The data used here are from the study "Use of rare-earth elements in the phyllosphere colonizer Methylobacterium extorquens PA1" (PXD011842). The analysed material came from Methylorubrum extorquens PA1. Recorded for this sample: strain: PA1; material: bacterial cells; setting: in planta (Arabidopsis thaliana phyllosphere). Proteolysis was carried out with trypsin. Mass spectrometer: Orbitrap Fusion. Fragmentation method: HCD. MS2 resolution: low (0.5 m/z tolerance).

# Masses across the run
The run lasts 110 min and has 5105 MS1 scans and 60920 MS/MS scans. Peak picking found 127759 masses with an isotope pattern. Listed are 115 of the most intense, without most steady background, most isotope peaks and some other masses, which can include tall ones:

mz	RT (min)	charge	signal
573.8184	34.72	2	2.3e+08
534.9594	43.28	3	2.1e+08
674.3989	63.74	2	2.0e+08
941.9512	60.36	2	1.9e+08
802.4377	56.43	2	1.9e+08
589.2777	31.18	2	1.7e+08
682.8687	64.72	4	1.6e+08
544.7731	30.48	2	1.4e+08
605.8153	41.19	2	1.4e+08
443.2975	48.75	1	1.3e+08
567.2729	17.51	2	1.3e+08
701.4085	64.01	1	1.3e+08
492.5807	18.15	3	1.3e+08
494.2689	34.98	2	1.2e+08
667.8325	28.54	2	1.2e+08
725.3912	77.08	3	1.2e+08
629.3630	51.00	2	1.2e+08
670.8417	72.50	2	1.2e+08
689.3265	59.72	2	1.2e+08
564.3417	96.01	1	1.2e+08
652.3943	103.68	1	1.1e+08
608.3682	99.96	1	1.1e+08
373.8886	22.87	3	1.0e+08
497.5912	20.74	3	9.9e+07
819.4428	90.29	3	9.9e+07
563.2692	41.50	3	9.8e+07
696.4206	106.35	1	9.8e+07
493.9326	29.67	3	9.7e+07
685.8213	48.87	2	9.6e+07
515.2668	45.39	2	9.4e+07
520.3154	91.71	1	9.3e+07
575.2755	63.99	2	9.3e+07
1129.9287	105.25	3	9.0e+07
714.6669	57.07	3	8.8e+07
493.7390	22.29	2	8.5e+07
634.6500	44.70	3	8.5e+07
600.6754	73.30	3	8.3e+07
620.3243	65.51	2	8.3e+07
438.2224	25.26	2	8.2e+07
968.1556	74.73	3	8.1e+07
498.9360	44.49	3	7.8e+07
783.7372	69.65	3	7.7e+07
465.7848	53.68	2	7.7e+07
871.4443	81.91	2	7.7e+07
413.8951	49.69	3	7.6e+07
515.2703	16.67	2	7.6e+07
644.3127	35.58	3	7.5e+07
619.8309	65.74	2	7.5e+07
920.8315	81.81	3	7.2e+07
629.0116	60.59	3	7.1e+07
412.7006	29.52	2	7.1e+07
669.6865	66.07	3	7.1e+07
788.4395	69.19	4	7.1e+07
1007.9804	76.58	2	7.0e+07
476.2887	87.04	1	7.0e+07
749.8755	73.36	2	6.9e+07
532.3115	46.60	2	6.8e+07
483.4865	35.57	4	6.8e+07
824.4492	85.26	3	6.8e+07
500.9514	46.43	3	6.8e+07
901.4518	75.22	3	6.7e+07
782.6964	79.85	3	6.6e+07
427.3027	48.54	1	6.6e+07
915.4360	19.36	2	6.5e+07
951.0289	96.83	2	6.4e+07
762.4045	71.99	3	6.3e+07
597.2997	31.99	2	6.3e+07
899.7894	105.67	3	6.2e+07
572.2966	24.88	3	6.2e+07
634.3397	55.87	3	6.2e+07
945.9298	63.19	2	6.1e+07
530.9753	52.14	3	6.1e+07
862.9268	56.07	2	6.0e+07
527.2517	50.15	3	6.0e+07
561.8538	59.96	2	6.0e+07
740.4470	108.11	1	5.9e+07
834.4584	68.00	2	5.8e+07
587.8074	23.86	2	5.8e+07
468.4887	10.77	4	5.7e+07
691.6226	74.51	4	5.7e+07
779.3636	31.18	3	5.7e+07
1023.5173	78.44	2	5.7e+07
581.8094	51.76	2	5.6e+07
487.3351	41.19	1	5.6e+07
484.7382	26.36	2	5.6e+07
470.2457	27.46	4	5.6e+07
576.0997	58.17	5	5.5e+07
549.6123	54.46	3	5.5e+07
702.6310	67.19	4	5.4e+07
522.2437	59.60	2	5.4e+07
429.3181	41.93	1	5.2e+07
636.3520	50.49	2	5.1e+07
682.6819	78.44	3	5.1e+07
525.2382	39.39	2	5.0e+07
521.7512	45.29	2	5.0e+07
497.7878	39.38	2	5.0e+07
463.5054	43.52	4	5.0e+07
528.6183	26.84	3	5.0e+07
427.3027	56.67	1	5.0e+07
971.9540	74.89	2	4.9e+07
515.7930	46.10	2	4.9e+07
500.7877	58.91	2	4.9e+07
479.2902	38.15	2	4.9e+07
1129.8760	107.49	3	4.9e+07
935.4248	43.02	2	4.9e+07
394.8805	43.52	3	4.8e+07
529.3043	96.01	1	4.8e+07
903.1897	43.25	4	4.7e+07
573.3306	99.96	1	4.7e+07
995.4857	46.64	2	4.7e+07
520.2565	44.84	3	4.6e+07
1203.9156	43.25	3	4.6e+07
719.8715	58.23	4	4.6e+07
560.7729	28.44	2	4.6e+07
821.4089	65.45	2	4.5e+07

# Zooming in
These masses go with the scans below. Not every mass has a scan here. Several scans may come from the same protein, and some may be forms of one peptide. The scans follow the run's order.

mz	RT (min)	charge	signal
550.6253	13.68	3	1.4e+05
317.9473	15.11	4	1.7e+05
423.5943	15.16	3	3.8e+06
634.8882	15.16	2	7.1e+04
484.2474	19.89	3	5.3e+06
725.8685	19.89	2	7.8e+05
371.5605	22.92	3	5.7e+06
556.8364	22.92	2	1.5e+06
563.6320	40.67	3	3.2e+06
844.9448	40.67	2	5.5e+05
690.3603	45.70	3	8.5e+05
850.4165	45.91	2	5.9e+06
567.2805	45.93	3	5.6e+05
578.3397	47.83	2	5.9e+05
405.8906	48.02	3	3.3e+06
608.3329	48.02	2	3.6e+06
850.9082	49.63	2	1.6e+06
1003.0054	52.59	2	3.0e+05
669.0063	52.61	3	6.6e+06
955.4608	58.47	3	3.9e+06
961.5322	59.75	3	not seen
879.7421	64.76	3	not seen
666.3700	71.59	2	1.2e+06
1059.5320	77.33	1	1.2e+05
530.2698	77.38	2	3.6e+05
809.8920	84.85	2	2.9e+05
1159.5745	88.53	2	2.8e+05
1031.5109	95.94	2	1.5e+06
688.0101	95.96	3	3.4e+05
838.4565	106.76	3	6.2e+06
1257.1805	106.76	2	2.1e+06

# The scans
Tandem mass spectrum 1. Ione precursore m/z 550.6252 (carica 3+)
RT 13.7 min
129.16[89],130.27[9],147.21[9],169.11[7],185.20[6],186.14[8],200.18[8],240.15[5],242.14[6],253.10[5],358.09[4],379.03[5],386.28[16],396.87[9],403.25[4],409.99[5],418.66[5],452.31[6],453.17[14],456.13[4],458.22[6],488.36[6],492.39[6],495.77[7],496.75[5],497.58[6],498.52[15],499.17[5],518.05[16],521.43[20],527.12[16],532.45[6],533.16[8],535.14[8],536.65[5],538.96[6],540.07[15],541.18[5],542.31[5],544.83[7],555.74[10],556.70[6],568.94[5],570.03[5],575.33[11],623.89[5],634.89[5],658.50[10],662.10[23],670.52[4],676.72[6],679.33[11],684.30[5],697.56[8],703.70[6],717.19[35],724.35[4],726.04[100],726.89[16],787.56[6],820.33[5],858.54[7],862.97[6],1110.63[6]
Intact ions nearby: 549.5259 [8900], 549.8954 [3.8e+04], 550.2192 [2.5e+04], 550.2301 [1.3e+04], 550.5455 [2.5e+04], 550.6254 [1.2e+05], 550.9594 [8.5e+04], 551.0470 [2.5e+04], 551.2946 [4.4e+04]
Proposed sequence: AKGALVDHAENGTPAAK - near certain, 99%
From: Probable periplasmic serine endoprotease DegP-like (degP, A0A1P8QMN7, Methylorubrum extorquens)
Annotated peaks: 147.21 -> y1; 386.28 -> y4; 658.50 -> y7; 787.56 -> y8; 858.54 -> y9; 498.52 -> y10(2+); 1110.63 -> y11; 555.74 -> y11(2+); 662.10 -> y13(2+); 697.56 -> y14(2+); 726.04 -> y15(2+); 527.12 -> y16(3+); 396.87 -> b8(2+); 717.19 -> b15(2+); 240.15 -> b3-NH3; 129.16 -> y1-H2O or b3(2+)

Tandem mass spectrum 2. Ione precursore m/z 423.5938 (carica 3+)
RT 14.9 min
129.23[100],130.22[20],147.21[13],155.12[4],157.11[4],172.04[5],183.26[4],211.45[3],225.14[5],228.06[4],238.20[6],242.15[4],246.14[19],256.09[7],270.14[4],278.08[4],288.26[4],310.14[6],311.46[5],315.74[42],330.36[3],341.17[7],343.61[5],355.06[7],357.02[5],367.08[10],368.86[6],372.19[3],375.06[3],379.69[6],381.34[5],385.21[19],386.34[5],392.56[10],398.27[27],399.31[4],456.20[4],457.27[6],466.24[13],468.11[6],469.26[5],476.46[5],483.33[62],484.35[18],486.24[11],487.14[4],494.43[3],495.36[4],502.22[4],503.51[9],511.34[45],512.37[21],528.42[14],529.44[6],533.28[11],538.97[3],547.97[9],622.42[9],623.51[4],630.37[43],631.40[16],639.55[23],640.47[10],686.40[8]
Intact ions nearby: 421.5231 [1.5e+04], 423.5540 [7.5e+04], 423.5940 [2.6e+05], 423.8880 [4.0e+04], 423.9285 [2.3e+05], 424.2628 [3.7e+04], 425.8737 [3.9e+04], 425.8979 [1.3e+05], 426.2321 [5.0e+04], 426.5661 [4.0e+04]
Proposed sequence: RIAGLKPGTEVK - near certain, 99%
From: Probable periplasmic serine endoprotease DegP-like (degP, A0A1P8QMN7, Methylorubrum extorquens)
Annotated peaks: 147.21 -> y1; 246.14 -> y2; 533.28 -> y5; 630.37 -> y6; 315.74 -> y6(2+); 379.69 -> y7(2+); 270.14 -> b2; 341.17 -> b3; 398.27 -> b4; 511.34 -> b5; 639.55 -> b6; 547.97 -> y11-H2O(2+); 622.42 -> b6-NH3; 503.51 -> b10-H2O(2+); 129.23 -> a1; 483.33 -> a5; 399.31 -> b4 isotope; 623.51 -> b6-NH3 isotope; 631.40 -> y6 isotope; 640.47 -> b6 isotope

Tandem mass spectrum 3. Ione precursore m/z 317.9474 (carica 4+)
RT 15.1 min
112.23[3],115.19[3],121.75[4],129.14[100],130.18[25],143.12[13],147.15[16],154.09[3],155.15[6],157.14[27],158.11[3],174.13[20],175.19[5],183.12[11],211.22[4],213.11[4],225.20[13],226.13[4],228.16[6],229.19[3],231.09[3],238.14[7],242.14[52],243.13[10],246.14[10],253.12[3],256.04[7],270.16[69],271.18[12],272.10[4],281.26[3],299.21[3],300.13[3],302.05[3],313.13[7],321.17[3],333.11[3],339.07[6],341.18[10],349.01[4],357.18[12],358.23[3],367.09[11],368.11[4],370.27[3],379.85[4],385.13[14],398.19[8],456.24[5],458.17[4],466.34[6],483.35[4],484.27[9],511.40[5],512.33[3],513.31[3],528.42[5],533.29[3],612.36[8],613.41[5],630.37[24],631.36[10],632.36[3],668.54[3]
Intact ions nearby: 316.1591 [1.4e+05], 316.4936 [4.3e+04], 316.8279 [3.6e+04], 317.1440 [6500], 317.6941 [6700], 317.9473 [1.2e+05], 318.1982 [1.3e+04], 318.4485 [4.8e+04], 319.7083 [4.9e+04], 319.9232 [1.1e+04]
The same neutral mass as scan 2, in a different charge state and at about the same time. The peaks in common include scan 2's b2, b3, b4, y1, y2, y5 and y6.
Proposed sequence: RIAGLKPGTEVK - near certain, 99%
From: Probable periplasmic serine endoprotease DegP-like (degP, A0A1P8QMN7, Methylorubrum extorquens)
Annotated peaks: 147.15 -> y1; 246.14 -> y2; 533.29 -> y5; 630.37 -> y6; 270.16 -> b2; 341.18 -> b3; 398.19 -> b4; 228.16 -> y2-H2O; 357.18 -> y3-H2O; 242.14 -> a2; 129.14 -> a1 or y1-H2O; 631.36 -> y6 isotope

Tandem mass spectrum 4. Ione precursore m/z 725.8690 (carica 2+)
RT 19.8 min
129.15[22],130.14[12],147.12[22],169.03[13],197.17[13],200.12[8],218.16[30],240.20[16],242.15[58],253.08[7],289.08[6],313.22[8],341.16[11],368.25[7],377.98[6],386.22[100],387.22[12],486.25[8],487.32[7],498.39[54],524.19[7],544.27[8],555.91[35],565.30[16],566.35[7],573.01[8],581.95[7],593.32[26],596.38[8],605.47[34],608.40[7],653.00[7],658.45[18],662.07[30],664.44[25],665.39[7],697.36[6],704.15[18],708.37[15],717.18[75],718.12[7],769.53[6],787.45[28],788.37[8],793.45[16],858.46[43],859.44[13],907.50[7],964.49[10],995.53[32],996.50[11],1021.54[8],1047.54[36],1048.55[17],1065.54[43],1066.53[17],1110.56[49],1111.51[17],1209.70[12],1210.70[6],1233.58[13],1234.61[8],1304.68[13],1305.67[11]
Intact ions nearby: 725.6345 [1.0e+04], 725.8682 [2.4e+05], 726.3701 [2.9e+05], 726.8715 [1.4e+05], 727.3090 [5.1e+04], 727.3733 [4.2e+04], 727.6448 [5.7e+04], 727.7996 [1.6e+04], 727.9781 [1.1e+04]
Compared with scan 1, the neutral mass is about 199.13 Da lighter. Shared peaks include scan 1's y7, y8, y9, y10(2+), y11, y11(2+), y13(2+) and y14(2+).
Proposed sequence: GALVDHAENGTPAAK - near certain, 99%
From: Probable periplasmic serine endoprotease DegP-like (degP, A0A1P8QMN7, Methylorubrum extorquens)
Annotated peaks: 147.12 -> y1; 218.16 -> y2; 289.08 -> y3; 386.22 -> y4; 487.32 -> y5; 544.27 -> y6; 658.45 -> y7; 787.45 -> y8; 858.46 -> y9; 995.53 -> y10; 498.39 -> y10(2+); 1110.56 -> y11; 555.91 -> y11(2+); 1209.70 -> y12; 605.47 -> y12(2+); 662.07 -> y13(2+); 697.36 -> y14(2+); 242.15 -> b3; 341.16 -> b4; 593.32 -> b6; 664.44 -> b7; 793.45 -> b8; 907.50 -> b9; 964.49 -> b10; 1065.54 -> b11; 581.95 -> b12(2+); 1233.58 -> b13; 1304.68 -> b14; 200.12 -> y2-H2O; 368.25 -> y4-H2O; 769.53 -> y8-H2O; 596.38 -> y12-H2O(2+); 1047.54 -> b11-H2O; 313.22 -> a4; 565.30 -> a6; 129.15 -> b2 or y1-H2O; 717.18 -> p-H2O(2+); 387.22 -> y4 isotope; 665.39 -> b7 isotope; 788.37 -> y8 isotope; 859.44 -> y9 isotope; 996.50 -> y10 isotope; 1066.53 -> b11 isotope; 1111.51 -> y11 isotope; 1210.70 -> y12 isotope; 1234.61 -> b13 isotope

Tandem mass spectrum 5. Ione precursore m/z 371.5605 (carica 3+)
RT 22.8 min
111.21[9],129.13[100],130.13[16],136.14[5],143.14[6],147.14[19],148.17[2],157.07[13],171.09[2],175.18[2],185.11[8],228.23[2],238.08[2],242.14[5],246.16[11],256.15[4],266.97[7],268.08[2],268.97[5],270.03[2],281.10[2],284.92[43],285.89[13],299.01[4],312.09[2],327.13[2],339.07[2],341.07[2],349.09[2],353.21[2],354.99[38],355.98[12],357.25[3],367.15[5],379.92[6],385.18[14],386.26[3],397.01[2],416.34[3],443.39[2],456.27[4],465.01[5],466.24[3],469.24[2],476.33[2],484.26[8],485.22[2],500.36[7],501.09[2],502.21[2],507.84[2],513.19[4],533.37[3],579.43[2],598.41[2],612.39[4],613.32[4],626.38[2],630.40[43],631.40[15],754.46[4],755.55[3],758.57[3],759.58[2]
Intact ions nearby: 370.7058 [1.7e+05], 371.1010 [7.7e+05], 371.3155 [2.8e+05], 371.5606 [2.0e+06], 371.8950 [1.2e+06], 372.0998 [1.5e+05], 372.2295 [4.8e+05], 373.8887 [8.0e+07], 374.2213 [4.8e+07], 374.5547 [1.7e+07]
Against scan 2, this peptide measures about 156.10 Da lighter. The peaks in common include scan 2's y1, y2, y5, y6 and y7(2+). Shifted by that mass: scan 2's b3 to 185.11 (b2 here).
Proposed sequence: IAGLKPGTEVK - near certain, 99%
From: Probable periplasmic serine endoprotease DegP-like (degP, A0A1P8QMN7, Methylorubrum extorquens)
Annotated peaks: 147.14 -> y1; 246.16 -> y2; 533.37 -> y5; 630.40 -> y6; 758.57 -> y7; 379.92 -> y7(2+); 465.01 -> y9(2+); 500.36 -> y10(2+); 185.11 -> b2; 484.26 -> b10(2+); 129.13 -> y1-H2O; 357.25 -> y3-H2O; 157.07 -> a2; 631.40 -> y6 isotope; 759.58 -> y7 isotope

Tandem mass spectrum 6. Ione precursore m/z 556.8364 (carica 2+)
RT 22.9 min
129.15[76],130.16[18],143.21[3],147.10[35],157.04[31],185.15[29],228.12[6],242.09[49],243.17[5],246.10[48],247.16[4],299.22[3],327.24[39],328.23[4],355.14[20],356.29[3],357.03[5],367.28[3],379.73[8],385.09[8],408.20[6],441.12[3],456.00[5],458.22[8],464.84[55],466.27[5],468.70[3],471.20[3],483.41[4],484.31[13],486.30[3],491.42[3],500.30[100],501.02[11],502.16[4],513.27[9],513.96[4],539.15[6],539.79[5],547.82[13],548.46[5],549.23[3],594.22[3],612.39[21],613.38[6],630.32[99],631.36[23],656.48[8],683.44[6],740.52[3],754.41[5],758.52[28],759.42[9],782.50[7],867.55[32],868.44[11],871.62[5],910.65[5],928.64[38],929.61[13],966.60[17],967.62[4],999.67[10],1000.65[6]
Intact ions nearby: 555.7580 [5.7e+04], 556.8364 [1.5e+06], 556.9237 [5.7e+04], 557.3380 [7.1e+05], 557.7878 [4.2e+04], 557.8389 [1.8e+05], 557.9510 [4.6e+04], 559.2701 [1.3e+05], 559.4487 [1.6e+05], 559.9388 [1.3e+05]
Same neutral mass as scan 5, in a different charge state and at about the same time. The peaks in common include that scan's b2, y1, y2, y6, y7, y7(2+), y9(2+) and y10(2+).
Proposed sequence: IAGLKPGTEVK - near certain, 99%
From: Probable periplasmic serine endoprotease DegP-like (degP, A0A1P8QMN7, Methylorubrum extorquens)
Annotated peaks: 147.10 -> y1; 246.10 -> y2; 630.32 -> y6; 758.52 -> y7; 379.73 -> y7(2+); 871.62 -> y8; 928.64 -> y9; 464.84 -> y9(2+); 999.67 -> y10; 500.30 -> y10(2+); 185.15 -> b2; 242.09 -> b3; 355.14 -> b4; 483.41 -> b5; 867.55 -> b9; 966.60 -> b10; 129.15 -> y1-H2O; 228.12 -> y2-H2O; 458.22 -> y4-H2O; 612.39 -> y6-H2O; 740.52 -> y7-H2O; 910.65 -> y9-H2O; 466.27 -> b5-NH3; 157.04 -> a2; 327.24 -> a4; 547.82 -> p-H2O(2+); 356.29 -> b4 isotope; 631.36 -> y6 isotope; 759.42 -> y7 isotope; 868.44 -> b9 isotope; 929.61 -> y9 isotope; 967.62 -> b10 isotope; 1000.65 -> y10 isotope

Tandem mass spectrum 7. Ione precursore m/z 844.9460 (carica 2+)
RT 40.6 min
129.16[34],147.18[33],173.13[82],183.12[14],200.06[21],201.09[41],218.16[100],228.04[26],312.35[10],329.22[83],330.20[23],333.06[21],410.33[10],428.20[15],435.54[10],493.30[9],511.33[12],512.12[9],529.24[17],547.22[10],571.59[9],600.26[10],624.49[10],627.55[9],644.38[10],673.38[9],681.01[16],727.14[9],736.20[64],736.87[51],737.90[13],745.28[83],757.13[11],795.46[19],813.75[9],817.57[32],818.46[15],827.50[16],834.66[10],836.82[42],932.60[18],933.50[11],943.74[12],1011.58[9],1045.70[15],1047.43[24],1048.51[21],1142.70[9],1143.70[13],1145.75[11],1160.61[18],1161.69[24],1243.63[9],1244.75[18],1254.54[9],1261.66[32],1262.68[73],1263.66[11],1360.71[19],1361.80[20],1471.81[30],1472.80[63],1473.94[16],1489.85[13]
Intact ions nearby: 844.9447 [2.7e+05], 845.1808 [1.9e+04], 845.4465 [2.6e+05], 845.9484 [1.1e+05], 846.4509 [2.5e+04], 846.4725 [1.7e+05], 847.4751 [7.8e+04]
Proposed sequence: TVQVTLDDNRTLDAK - near certain, 99%
From: Probable periplasmic serine endoprotease DegP-like (degP, A0A1P8QMN7, Methylorubrum extorquens)
Annotated peaks: 147.18 -> y1; 218.16 -> y2; 333.06 -> y3; 547.22 -> y5; 817.57 -> y7; 932.60 -> y8; 1047.43 -> y9; 1160.61 -> y10; 1261.66 -> y11; 1360.71 -> y12; 681.01 -> y12(2+); 745.28 -> y13(2+); 201.09 -> b2; 329.22 -> b3; 428.20 -> b4; 529.24 -> b5; 1243.63 -> b11; 1471.81 -> b13; 736.87 -> b13(2+); 129.16 -> y1-H2O; 200.06 -> y2-H2O; 183.12 -> b2-H2O; 410.33 -> b4-H2O; 511.33 -> b5-H2O; 624.49 -> b6-H2O; 173.13 -> a2; 836.82 -> p-NH3(2+); 818.46 -> y7 isotope; 933.50 -> y8 isotope; 1361.80 -> y12 isotope

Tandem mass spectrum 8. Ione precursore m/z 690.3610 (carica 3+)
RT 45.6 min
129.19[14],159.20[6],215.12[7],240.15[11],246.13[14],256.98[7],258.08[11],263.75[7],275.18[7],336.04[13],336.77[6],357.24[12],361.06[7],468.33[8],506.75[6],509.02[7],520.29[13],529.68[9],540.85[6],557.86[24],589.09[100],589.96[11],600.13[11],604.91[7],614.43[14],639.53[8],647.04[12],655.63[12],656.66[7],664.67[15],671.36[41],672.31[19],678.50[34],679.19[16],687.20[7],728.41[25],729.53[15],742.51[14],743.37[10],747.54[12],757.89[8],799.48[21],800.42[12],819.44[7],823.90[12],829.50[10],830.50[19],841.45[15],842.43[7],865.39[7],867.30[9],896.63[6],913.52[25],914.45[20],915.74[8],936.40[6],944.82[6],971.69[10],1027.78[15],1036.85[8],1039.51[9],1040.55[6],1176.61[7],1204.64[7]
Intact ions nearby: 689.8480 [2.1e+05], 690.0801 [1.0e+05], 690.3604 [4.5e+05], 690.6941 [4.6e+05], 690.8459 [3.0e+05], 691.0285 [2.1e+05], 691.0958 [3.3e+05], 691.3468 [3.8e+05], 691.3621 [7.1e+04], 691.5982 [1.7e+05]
Proposed sequence: AGLKSGDVIESVNGAPVNDAR - near certain, 99%
From: Probable periplasmic serine endoprotease DegP-like (degP, A0A1P8QMN7, Methylorubrum extorquens)
Annotated peaks: 246.13 -> y2; 361.06 -> y3; 671.36 -> y6; 742.51 -> y7; 799.48 -> y8; 913.52 -> y9; 506.75 -> y10(2+); 129.19 -> b2; 258.08 -> b6(2+); 728.41 -> b8; 841.45 -> b9; 529.68 -> b11(2+); 664.67 -> b14(2+); 1039.51 -> b11-H2O; 520.29 -> b11-H2O(2+); 655.63 -> b14-H2O(2+); 672.31 -> y6 isotope; 729.53 -> b8 isotope; 800.42 -> y8 isotope; 842.43 -> b9 isotope

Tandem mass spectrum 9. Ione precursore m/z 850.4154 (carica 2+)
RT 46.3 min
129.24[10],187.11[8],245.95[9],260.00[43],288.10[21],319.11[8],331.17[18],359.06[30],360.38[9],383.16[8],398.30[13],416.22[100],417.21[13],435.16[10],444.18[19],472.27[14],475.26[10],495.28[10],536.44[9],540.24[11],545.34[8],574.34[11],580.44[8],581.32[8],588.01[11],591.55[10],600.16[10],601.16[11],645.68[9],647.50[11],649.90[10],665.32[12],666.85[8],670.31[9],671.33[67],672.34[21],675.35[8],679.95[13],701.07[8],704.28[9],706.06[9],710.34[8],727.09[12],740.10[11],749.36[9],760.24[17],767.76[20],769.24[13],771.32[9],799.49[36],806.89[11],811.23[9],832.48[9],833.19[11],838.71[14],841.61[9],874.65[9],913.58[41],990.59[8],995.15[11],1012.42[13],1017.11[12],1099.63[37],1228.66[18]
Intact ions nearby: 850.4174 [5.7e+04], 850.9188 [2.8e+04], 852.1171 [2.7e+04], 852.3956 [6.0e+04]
Relative to scan 8, the neutral mass is about 369.24 Da lighter. Shared peaks include scan 8's y2, y6, y8 and y9. Shifted by that mass: scan 8's b8 to 359.06 (b4 here), b9 to 472.27 (b5 here).
Proposed sequence: SGDVIESVNGAPVNDAR - near certain, 98%
From: Probable periplasmic serine endoprotease DegP-like (degP, A0A1P8QMN7, Methylorubrum extorquens)
Annotated peaks: 245.95 -> y2; 475.26 -> y4; 574.34 -> y5; 671.33 -> y6; 799.49 -> y8; 913.58 -> y9; 1099.63 -> y11; 1228.66 -> y12; 806.89 -> y16(2+); 260.00 -> b3; 359.06 -> b4; 472.27 -> b5; 601.16 -> b6; 670.31 -> b7-H2O; 331.17 -> a4; 444.18 -> a5; 1012.42 -> y10 or b11-NH3; 841.61 -> p-H2O(2+); 672.34 -> y6 isotope

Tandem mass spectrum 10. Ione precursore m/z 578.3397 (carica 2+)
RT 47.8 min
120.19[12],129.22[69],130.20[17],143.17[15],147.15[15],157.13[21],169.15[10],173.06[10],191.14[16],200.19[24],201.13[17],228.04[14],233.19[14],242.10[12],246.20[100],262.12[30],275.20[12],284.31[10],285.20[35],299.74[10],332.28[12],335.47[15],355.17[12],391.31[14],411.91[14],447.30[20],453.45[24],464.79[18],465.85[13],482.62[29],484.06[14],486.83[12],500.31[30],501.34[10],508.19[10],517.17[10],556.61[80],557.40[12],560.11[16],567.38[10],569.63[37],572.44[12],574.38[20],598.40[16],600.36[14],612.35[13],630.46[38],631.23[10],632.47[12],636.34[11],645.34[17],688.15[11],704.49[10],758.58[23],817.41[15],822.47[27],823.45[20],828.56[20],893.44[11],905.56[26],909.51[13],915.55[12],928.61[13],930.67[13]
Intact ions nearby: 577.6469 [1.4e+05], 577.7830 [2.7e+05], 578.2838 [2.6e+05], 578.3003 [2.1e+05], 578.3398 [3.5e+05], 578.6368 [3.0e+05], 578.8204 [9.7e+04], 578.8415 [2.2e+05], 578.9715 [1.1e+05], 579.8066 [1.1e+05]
Compared with scan 5, this peptide measures about 43.01 Da heavier. Recurring here: scan 5's y1, y2, y6, y7, y9(2+) and y10(2+). Shifted by that mass: scan 5's b2 to 228.04.
Proposed sequence: [Carbamyl]-IAGLKPGTEVK - very likely, 90%
From: Probable periplasmic serine endoprotease DegP-like (degP, A0A1P8QMN7, Methylorubrum extorquens)
Annotated peaks: 147.15 -> y1; 246.20 -> y2; 630.46 -> y6; 758.58 -> y7; 928.61 -> y9; 464.79 -> y9(2+); 500.31 -> y10(2+); 157.13 -> b1; 228.04 -> b2; 285.20 -> b3; 612.35 -> y6-H2O; 129.22 -> a1; 200.19 -> a2; 569.63 -> p-H2O(2+)

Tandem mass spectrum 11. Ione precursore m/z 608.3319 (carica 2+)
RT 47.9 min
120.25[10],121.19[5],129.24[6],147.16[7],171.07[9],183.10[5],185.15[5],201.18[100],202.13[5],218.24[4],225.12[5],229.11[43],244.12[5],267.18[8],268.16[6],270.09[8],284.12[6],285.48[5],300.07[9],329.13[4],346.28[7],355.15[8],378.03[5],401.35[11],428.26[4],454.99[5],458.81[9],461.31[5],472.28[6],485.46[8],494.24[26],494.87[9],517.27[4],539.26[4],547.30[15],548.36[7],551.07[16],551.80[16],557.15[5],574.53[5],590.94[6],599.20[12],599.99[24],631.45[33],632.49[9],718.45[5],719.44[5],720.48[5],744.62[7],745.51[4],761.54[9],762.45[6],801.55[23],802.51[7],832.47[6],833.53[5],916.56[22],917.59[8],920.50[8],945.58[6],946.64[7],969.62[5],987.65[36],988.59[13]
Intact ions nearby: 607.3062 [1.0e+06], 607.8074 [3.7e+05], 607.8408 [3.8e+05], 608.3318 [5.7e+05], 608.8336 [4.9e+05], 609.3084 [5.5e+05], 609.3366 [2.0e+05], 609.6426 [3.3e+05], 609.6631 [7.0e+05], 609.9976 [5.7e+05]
Proposed sequence: DIADGLGLDKAK - near certain, 99%
From: Probable periplasmic serine endoprotease DegP-like (degP, A0A1P8QMN7, Methylorubrum extorquens)
Annotated peaks: 147.16 -> y1; 218.24 -> y2; 346.28 -> y3; 461.31 -> y4; 574.53 -> y5; 631.45 -> y6; 744.62 -> y7; 801.55 -> y8; 401.35 -> y8(2+); 916.56 -> y9; 458.81 -> y9(2+); 987.65 -> y10; 494.24 -> y10(2+); 551.07 -> y11(2+); 229.11 -> b2; 300.07 -> b3; 472.28 -> b5; 129.24 -> y1-H2O; 969.62 -> y10-H2O; 201.18 -> a2; 599.20 -> p-H2O(2+); 632.49 -> y6 isotope; 802.51 -> y8 isotope; 917.59 -> y9 isotope; 988.59 -> y10 isotope

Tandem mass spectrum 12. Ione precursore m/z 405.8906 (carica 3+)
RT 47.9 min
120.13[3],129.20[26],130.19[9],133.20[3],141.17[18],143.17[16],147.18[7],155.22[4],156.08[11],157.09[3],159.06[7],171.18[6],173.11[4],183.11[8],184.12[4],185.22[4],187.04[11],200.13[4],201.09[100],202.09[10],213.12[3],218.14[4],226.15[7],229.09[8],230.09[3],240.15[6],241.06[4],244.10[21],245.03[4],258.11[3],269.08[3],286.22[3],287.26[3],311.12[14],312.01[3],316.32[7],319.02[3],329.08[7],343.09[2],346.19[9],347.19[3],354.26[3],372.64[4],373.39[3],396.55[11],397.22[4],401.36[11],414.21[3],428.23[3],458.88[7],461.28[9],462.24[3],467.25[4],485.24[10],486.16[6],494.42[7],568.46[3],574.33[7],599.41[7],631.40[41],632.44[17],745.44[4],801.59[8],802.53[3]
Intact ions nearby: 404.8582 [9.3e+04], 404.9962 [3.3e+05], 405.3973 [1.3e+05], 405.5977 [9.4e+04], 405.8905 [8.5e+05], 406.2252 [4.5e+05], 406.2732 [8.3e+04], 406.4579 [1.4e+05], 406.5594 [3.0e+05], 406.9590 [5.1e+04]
The same neutral mass as scan 11, at another charge and at about the same time. Shared peaks include scan 11's y3, y4, y5, y6, y8, y8(2+), y9(2+) and y10(2+).
Proposed sequence: DIADGLGLDKAK - near certain, 99%
From: Probable periplasmic serine endoprotease DegP-like (degP, A0A1P8QMN7, Methylorubrum extorquens)
Annotated peaks: 147.18 -> y1; 218.14 -> y2; 346.19 -> y3; 461.28 -> y4; 574.33 -> y5; 631.40 -> y6; 316.32 -> y6(2+); 801.59 -> y8; 401.36 -> y8(2+); 458.88 -> y9(2+); 494.42 -> y10(2+); 229.09 -> b2; 129.20 -> y1-H2O; 200.13 -> y2-H2O; 485.24 -> y10-H2O(2+); 397.22 -> b4-H2O; 201.09 -> a2; 462.24 -> y4 isotope; 632.44 -> y6 isotope; 802.53 -> y8 isotope

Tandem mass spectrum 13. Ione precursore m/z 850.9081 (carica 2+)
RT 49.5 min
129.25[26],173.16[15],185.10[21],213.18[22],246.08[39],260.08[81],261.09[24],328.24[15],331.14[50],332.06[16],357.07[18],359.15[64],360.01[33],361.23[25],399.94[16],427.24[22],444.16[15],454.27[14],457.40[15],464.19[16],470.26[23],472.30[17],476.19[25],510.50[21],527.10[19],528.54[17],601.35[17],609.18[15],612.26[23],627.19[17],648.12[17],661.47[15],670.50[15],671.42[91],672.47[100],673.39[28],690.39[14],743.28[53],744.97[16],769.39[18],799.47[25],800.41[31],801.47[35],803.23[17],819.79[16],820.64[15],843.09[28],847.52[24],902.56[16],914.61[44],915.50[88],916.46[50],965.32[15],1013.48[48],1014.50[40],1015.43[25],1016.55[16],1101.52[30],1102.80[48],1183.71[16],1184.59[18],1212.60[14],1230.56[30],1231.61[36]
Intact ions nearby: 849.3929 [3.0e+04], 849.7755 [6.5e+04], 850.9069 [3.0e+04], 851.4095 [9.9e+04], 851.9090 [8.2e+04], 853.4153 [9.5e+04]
Relative to scan 9, the neutral mass is about 0.99 Da heavier. The peaks in common include that scan's b3, b4, b5, b6 and y2.
Proposed sequence: SGDVIESVNGAPVN[Deamidated]DAR - very likely, 90%; SGDVIESVN[Deamidated]GAPVNDAR - long shot, 5%
These differ only in where the modification sits.
From: Probable periplasmic serine endoprotease DegP-like (degP, A0A1P8QMN7, Methylorubrum extorquens)
Annotated peaks under the best match: 246.08 -> y2; 476.19 -> y4; 672.47 -> y6; 743.28 -> y7; 800.41 -> y8; 914.61 -> y9; 1013.48 -> y10; 260.08 -> b3; 359.15 -> b4; 472.30 -> b5; 601.35 -> b6; 454.27 -> b5-H2O; 769.39 -> b8-H2O; 331.14 -> a4; 444.16 -> a5; 673.39 -> y6 isotope

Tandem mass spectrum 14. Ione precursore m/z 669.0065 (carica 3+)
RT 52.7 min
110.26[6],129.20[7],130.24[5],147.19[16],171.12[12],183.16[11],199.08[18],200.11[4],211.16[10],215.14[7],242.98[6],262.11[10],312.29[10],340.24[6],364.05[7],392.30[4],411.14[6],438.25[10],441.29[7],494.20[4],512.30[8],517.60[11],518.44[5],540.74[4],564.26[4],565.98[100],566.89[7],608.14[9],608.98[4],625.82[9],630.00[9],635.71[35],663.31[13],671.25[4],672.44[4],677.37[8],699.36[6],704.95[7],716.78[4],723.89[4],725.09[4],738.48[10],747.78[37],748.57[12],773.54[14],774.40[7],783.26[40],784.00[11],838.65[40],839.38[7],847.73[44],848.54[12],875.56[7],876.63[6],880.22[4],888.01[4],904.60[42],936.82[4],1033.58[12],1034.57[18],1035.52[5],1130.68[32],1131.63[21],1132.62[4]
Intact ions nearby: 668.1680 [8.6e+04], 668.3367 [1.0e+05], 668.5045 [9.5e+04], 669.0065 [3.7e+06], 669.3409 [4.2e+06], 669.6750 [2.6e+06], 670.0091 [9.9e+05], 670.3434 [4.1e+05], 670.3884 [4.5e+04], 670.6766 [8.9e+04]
Proposed sequence: TPIEAPEHPPGSFANVVDK - near certain, 99%
From: Probable periplasmic serine endoprotease DegP-like (degP, A0A1P8QMN7, Methylorubrum extorquens)
Annotated peaks: 147.19 -> y1; 262.11 -> y2; 1033.58 -> y10; 517.60 -> y10(2+); 1130.68 -> y11; 565.98 -> y11(2+); 747.78 -> y14(2+); 783.26 -> y15(2+); 847.73 -> y16(2+); 635.71 -> y18(3+); 199.08 -> b2; 312.29 -> b3; 441.29 -> b4; 512.30 -> b5; 738.48 -> b7; 875.56 -> b8; 438.25 -> b8(2+); 773.54 -> b15(2+); 129.20 -> y1-H2O; 838.65 -> y16-H2O(2+); 171.12 -> a2; 663.31 -> p-H2O(3+); 110.26 -> imm(H); 1131.63 -> y11 isotope

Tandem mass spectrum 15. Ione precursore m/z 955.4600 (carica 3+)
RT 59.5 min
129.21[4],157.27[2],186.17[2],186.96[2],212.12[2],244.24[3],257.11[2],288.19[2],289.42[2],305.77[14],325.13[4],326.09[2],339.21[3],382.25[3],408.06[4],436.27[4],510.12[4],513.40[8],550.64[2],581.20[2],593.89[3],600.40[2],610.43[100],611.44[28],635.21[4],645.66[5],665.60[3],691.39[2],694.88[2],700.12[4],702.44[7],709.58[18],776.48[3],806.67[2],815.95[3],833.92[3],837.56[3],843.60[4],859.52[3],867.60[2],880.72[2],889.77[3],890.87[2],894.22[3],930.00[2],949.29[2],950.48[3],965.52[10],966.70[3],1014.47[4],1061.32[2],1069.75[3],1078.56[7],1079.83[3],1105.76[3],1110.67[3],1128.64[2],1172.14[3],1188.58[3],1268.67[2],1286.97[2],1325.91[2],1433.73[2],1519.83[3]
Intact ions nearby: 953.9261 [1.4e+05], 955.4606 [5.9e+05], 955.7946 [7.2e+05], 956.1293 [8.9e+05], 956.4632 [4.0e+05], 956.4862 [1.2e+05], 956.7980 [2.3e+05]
Proposed sequence: VKLDNSADDDDDSAGGPNLQQVPPQLR - very likely, 90%
From: Probable periplasmic serine endoprotease DegP-like (degP, A0A1P8QMN7, Methylorubrum extorquens)
Annotated peaks: 288.19 -> y2; 513.40 -> y4; 610.43 -> y5; 305.77 -> y5(2+); 709.58 -> y6; 837.56 -> y7; 965.52 -> y8; 645.66 -> y11(2+); 702.44 -> y13(2+); 843.60 -> b8; 1188.58 -> b11; 894.22 -> b18(2+); 950.48 -> b19(2+); 1014.47 -> b20(2+); 157.27 -> y1-H2O; 611.44 -> y5 isotope; 966.70 -> y8 isotope

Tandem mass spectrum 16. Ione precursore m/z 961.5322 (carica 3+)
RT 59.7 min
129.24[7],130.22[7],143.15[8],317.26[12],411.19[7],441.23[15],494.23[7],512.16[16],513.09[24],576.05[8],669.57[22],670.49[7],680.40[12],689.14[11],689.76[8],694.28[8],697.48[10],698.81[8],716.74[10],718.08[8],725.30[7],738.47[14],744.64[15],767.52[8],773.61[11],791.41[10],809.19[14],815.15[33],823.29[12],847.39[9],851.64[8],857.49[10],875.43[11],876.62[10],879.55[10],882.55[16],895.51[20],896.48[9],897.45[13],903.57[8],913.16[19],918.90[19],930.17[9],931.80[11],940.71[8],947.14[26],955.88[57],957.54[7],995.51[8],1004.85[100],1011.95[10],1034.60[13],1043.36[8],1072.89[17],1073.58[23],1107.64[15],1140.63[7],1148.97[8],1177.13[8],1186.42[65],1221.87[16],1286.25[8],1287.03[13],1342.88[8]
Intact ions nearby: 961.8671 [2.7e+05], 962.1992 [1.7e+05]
Relative to scan 14, the neutral mass is about 877.58 Da heavier. The peaks in common include that scan's b4, b5, b7, b8 and b15(2+). Shifted by that mass, divided by the ion's charge: scan 14's y11(2+) to 1004.85 (y20(2+) here), y14(2+) to 1186.42 (y23(2+) here), y16(2+) to 1286.25 (y25(2+) here).
Proposed sequence: TPIEAPEHPPGSFANVVDKVKPGVVAVK - near certain, 99%
From: Probable periplasmic serine endoprotease DegP-like (degP, A0A1P8QMN7, Methylorubrum extorquens)
Annotated peaks: 317.26 -> y3; 513.09 -> y10(2+); 1004.85 -> y20(2+); 1073.58 -> y21(2+); 1186.42 -> y23(2+); 791.41 -> y23(3+); 815.15 -> y24(3+); 1286.25 -> y25(2+); 1342.88 -> y26(2+); 441.23 -> b4; 512.16 -> b5; 738.47 -> b7; 875.43 -> b8; 716.74 -> b14(2+); 773.61 -> b15(2+); 930.17 -> b18(2+); 1107.64 -> b21(2+); 913.16 -> b27(3+); 129.24 -> y1-H2O; 130.22 -> y1-NH3; 947.14 -> y19-H2O(2+); 1177.13 -> y23-H2O(2+); 494.23 -> b5-H2O; 857.49 -> b8-H2O; 1034.60 -> b20-H2O(2+); 847.39 -> a8; 669.57 -> y7 or y13(2+); 823.29 -> b16(2+) or b24(3+); 1221.87 -> y24(2+) or y12-NH3

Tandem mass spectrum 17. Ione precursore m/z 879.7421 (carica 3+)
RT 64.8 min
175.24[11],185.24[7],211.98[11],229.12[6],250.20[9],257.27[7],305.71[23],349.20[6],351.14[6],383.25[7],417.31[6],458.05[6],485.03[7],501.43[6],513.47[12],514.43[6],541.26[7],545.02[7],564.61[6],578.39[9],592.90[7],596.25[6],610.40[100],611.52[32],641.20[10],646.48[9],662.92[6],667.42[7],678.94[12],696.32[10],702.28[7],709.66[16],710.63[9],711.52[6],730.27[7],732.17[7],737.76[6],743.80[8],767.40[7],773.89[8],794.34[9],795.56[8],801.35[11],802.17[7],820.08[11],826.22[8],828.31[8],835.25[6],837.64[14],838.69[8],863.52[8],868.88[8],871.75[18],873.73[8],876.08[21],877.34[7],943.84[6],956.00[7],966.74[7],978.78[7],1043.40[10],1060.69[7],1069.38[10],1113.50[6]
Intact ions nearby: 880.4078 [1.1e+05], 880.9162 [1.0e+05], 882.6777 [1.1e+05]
Compared with scan 15, the neutral mass is about 227.15 Da lighter. The peaks in common include scan 15's y4, y5, y6 and y7.
Proposed sequence: LDNSADDDDDSAGGPNLQQVPPQLR - very likely, 90%
From: Probable periplasmic serine endoprotease DegP-like (degP, A0A1P8QMN7, Methylorubrum extorquens)
Annotated peaks: 175.24 -> y1; 513.47 -> y4; 257.27 -> y4(2+); 610.40 -> y5; 709.66 -> y6; 837.64 -> y7; 1069.38 -> y20(2+); 229.12 -> b2; 501.43 -> b5; 646.48 -> b13(2+); 956.00 -> b19-H2O(2+); 611.52 -> y5 isotope; 710.63 -> y6 isotope; 838.69 -> y7 isotope

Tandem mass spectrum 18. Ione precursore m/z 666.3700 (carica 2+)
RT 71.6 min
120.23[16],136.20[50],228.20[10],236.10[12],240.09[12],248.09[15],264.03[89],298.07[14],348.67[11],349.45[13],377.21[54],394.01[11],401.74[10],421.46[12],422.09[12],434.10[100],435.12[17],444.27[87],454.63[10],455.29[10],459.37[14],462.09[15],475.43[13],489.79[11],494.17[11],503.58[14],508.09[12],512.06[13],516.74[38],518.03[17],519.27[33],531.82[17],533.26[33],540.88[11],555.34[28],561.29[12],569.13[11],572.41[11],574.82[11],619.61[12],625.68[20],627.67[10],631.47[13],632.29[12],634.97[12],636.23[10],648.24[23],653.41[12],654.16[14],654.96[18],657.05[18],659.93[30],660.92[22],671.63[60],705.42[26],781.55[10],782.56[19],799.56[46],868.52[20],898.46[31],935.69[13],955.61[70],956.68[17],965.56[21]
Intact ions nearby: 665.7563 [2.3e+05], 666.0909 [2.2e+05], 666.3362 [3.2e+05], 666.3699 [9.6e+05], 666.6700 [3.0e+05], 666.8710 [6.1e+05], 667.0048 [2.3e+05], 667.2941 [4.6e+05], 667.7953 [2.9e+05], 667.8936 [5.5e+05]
Proposed sequence: [Carbamyl]-GYLGVQVQPVTK - very likely, 90%
From: Probable periplasmic serine endoprotease DegP-like (degP, A0A1P8QMN7, Methylorubrum extorquens)
Annotated peaks: 248.09 -> y2; 444.27 -> y4; 572.41 -> y5; 671.63 -> y6; 799.56 -> y7; 898.46 -> y8; 955.61 -> y9; 264.03 -> b2; 377.21 -> b3; 434.10 -> b4; 533.26 -> b5; 555.34 -> y5-NH3; 653.41 -> y6-H2O; 236.10 -> a2; 136.20 -> imm(Y); 435.12 -> b4 isotope; 956.68 -> y9 isotope

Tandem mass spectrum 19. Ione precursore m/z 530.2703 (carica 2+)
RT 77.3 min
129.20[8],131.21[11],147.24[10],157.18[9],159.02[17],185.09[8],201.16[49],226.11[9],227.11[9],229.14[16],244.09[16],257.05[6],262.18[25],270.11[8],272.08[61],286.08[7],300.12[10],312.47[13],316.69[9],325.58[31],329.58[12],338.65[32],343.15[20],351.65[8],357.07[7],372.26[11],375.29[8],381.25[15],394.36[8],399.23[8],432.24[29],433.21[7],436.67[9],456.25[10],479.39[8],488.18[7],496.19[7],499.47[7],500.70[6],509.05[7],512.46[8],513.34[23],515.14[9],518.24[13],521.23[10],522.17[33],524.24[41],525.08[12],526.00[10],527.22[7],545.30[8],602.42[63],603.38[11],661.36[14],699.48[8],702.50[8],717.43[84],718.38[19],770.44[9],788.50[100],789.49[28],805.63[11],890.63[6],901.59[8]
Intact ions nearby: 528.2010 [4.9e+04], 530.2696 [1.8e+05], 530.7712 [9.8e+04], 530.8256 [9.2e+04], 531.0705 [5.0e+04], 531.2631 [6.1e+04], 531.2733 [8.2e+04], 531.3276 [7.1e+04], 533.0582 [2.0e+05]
Proposed sequence: [Carbamyl]-DIADGLGLDK - very likely, 90%
From: Probable periplasmic serine endoprotease DegP-like (degP, A0A1P8QMN7, Methylorubrum extorquens)
Annotated peaks: 147.24 -> y1; 262.18 -> y2; 375.29 -> y3; 432.24 -> y4; 545.30 -> y5; 602.42 -> y6; 717.43 -> y7; 788.50 -> y8; 901.59 -> y9; 159.02 -> b1; 272.08 -> b2; 343.15 -> b3; 515.14 -> b5; 129.20 -> y1-H2O; 244.09 -> a2 or y2-H2O; 770.44 -> y8-H2O or a8; 521.23 -> p-H2O(2+); 522.17 -> p-NH3(2+); 433.21 -> y4 isotope; 603.38 -> y6 isotope; 718.38 -> y7 isotope; 789.49 -> y8 isotope

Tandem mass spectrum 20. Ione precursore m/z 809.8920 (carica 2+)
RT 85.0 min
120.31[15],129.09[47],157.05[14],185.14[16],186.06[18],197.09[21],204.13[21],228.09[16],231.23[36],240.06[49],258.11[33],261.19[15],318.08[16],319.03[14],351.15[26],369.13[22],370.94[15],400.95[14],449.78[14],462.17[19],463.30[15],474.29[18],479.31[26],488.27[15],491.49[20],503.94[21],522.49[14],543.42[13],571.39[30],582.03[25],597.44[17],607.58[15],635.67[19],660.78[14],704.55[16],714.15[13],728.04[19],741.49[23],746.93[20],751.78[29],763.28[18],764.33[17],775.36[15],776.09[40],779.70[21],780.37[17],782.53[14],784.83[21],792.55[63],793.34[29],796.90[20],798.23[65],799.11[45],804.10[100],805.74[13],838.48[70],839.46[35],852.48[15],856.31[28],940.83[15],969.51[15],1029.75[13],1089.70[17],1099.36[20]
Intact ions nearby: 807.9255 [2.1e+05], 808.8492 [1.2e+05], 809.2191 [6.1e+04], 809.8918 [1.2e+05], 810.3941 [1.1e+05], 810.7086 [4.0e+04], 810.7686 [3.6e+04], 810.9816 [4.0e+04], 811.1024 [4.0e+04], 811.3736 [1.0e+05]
Proposed sequence: [Carbamyl]-ITESGSYPYVQFGK - likely, 80%
From: Probable periplasmic serine endoprotease DegP-like (degP, A0A1P8QMN7, Methylorubrum extorquens), if the peptide is right
Annotated peaks: 204.13 -> y2; 351.15 -> y3; 479.31 -> y4; 741.49 -> y6; 838.48 -> y7; 157.05 -> b1; 258.11 -> b2; 474.29 -> b4; 186.06 -> y2-H2O; 240.06 -> b2-H2O; 369.13 -> b3-H2O; 763.28 -> b7-H2O; 129.09 -> a1; 839.46 -> y7 isotope

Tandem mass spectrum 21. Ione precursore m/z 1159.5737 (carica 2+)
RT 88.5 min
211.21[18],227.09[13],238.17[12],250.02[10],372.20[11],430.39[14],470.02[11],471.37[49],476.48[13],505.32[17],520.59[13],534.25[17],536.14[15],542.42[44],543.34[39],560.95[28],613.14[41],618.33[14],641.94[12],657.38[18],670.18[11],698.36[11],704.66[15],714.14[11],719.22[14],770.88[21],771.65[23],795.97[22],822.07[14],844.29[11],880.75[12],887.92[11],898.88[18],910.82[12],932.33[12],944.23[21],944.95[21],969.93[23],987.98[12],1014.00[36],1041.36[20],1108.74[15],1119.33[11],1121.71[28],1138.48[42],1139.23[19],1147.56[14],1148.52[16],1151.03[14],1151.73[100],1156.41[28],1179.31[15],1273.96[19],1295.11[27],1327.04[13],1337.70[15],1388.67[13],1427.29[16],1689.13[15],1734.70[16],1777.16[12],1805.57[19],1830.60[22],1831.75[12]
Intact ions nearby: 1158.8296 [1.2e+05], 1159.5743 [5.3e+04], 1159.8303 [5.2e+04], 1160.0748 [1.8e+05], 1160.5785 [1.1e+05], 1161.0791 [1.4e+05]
Proposed sequence: [Carbamyl]-GRDIGAGPYDDFLQIDAPINK - likely, 75%
From: Probable periplasmic serine endoprotease DegP-like (degP, A0A1P8QMN7, Methylorubrum extorquens), if the peptide is right
Annotated peaks: 471.37 -> y4; 657.38 -> y6; 1273.96 -> y11; 1388.67 -> y12; 372.20 -> b3; 613.14 -> b6; 542.42 -> y5 or b5; 1777.16 -> y16 or b16

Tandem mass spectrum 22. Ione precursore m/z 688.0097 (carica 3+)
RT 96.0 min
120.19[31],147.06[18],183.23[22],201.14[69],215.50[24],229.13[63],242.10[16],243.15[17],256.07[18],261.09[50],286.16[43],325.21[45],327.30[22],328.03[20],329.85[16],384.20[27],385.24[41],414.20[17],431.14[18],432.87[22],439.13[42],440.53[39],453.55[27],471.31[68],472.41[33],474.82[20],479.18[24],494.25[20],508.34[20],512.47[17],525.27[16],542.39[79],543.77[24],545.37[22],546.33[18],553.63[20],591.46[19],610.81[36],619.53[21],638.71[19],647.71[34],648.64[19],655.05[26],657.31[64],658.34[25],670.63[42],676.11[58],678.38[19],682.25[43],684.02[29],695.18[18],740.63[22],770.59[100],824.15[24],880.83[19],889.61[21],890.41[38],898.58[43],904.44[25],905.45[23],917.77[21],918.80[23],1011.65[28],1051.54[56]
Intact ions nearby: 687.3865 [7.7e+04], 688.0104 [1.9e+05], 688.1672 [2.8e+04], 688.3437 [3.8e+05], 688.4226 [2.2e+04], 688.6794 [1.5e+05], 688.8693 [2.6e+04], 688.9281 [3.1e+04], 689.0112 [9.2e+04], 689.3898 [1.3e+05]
Proposed sequence: DIGAGPYDDFLQIDAPINK - near certain, 99%
From: Probable periplasmic serine endoprotease DegP-like (degP, A0A1P8QMN7, Methylorubrum extorquens)
Annotated peaks: 147.06 -> y1; 261.09 -> y2; 471.31 -> y4; 542.39 -> y5; 657.31 -> y6; 770.59 -> y7; 898.58 -> y8; 1011.65 -> y9; 695.18 -> y12(2+); 917.77 -> y17(2+); 229.13 -> b2; 286.16 -> b3; 414.20 -> b5; 904.44 -> b9; 1051.54 -> b10; 243.15 -> y2-H2O; 201.14 -> a2; 682.25 -> p-H2O(3+); 120.19 -> imm(F); 658.34 -> y6 isotope

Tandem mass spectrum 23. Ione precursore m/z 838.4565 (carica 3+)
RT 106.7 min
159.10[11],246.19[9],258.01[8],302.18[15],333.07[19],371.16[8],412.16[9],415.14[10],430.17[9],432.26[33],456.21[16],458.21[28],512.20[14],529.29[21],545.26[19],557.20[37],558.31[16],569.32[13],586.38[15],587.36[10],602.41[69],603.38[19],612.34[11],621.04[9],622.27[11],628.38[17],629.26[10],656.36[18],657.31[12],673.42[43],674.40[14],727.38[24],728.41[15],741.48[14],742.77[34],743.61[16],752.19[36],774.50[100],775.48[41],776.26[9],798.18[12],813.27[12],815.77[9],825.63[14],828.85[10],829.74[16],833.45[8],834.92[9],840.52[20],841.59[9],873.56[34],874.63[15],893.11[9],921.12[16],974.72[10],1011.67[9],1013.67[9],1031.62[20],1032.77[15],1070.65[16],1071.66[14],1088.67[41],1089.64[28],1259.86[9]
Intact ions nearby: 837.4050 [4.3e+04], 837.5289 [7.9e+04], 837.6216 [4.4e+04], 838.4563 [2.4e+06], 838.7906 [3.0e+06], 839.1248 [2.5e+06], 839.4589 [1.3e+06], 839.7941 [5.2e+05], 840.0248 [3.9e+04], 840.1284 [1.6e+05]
Proposed sequence: VGDWVVAIGNPFGLGGTVTAGIVSAR - near certain, 99%
From: Probable periplasmic serine endoprotease DegP-like (degP, A0A1P8QMN7, Methylorubrum extorquens)
Annotated peaks: 246.19 -> y2; 333.07 -> y3; 432.26 -> y4; 602.41 -> y6; 673.42 -> y7; 774.50 -> y8; 873.56 -> y9; 974.72 -> y10; 1031.62 -> y11; 1088.67 -> y12; 752.19 -> y16(2+); 458.21 -> b4; 557.20 -> b5; 656.36 -> b6; 727.38 -> b7; 840.52 -> b8; 1011.67 -> b10; 1070.65 -> y12-H2O; 621.04 -> y14-H2O(2+); 529.29 -> a5; 545.26 -> y5 or y12(2+); 628.38 -> a6 or b12(2+); 159.10 -> imm(W); 558.31 -> b5 isotope; 603.38 -> y6 isotope; 674.40 -> y7 isotope; 775.48 -> y8 isotope; 841.59 -> b8 isotope; 874.63 -> y9 isotope; 1032.77 -> y11 isotope; 1089.64 -> y12 isotope

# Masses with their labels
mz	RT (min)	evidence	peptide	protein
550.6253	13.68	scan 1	AKGALVDHAENGTPAAK	degP
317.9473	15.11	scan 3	RIAGLKPGTEVK	degP
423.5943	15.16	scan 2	RIAGLKPGTEVK	degP
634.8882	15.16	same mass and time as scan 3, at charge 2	RIAGLKPGTEVK	degP
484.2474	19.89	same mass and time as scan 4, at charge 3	GALVDHAENGTPAAK	degP
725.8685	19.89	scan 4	GALVDHAENGTPAAK	degP
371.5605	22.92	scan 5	IAGLKPGTEVK	degP
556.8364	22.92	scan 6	IAGLKPGTEVK	degP
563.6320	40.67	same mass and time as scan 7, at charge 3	TVQVTLDDNRTLDAK	degP
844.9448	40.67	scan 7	TVQVTLDDNRTLDAK	degP
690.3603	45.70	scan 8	AGLKSGDVIESVNGAPVNDAR	degP
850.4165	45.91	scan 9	SGDVIESVNGAPVNDAR	degP
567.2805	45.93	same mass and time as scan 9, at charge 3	SGDVIESVNGAPVNDAR	degP
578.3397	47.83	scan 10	[Carbamyl]-IAGLKPGTEVK	degP
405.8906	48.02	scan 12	DIADGLGLDKAK	degP
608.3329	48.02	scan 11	DIADGLGLDKAK	degP
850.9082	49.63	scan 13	SGDVIESVNGAPVN[Deamidated]DAR (site uncertain)	degP
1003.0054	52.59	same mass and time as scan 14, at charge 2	TPIEAPEHPPGSFANVVDK	degP
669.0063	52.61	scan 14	TPIEAPEHPPGSFANVVDK	degP
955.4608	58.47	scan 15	VKLDNSADDDDDSAGGPNLQQVPPQLR	degP
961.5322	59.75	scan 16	TPIEAPEHPPGSFANVVDKVKPGVVAVK	degP
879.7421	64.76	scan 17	LDNSADDDDDSAGGPNLQQVPPQLR	degP
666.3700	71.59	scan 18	[Carbamyl]-GYLGVQVQPVTK	degP
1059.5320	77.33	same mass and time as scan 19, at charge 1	[Carbamyl]-DIADGLGLDK	degP
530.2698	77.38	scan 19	[Carbamyl]-DIADGLGLDK	degP
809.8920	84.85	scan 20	[Carbamyl]-ITESGSYPYVQFGK (uncertain)	degP, if the peptide is right
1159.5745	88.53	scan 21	[Carbamyl]-GRDIGAGPYDDFLQIDAPINK (uncertain)	degP, if the peptide is right
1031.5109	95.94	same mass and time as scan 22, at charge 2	DIGAGPYDDFLQIDAPINK	degP
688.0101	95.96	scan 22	DIGAGPYDDFLQIDAPINK	degP
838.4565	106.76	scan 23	VGDWVVAIGNPFGLGGTVTAGIVSAR	degP
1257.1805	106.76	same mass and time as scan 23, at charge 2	VGDWVVAIGNPFGLGGTVTAGIVSAR	degP

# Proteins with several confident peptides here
- Scans 1, 2, 3, 4, 5, 6, 7, 8, 9, 10, 11, 12, 13, 14, 15, 16, 17, 18, 19, 22 and 23: 16 peptides of Probable periplasmic serine endoprotease DegP-like (degP, A0A1P8QMN7, Methylorubrum extorquens). These scans cover residues 43-97, 149-163, 196-221, 224-242, 298-357 and 362-373 of its 503 residues. Scans 20 and 21 may belong here too.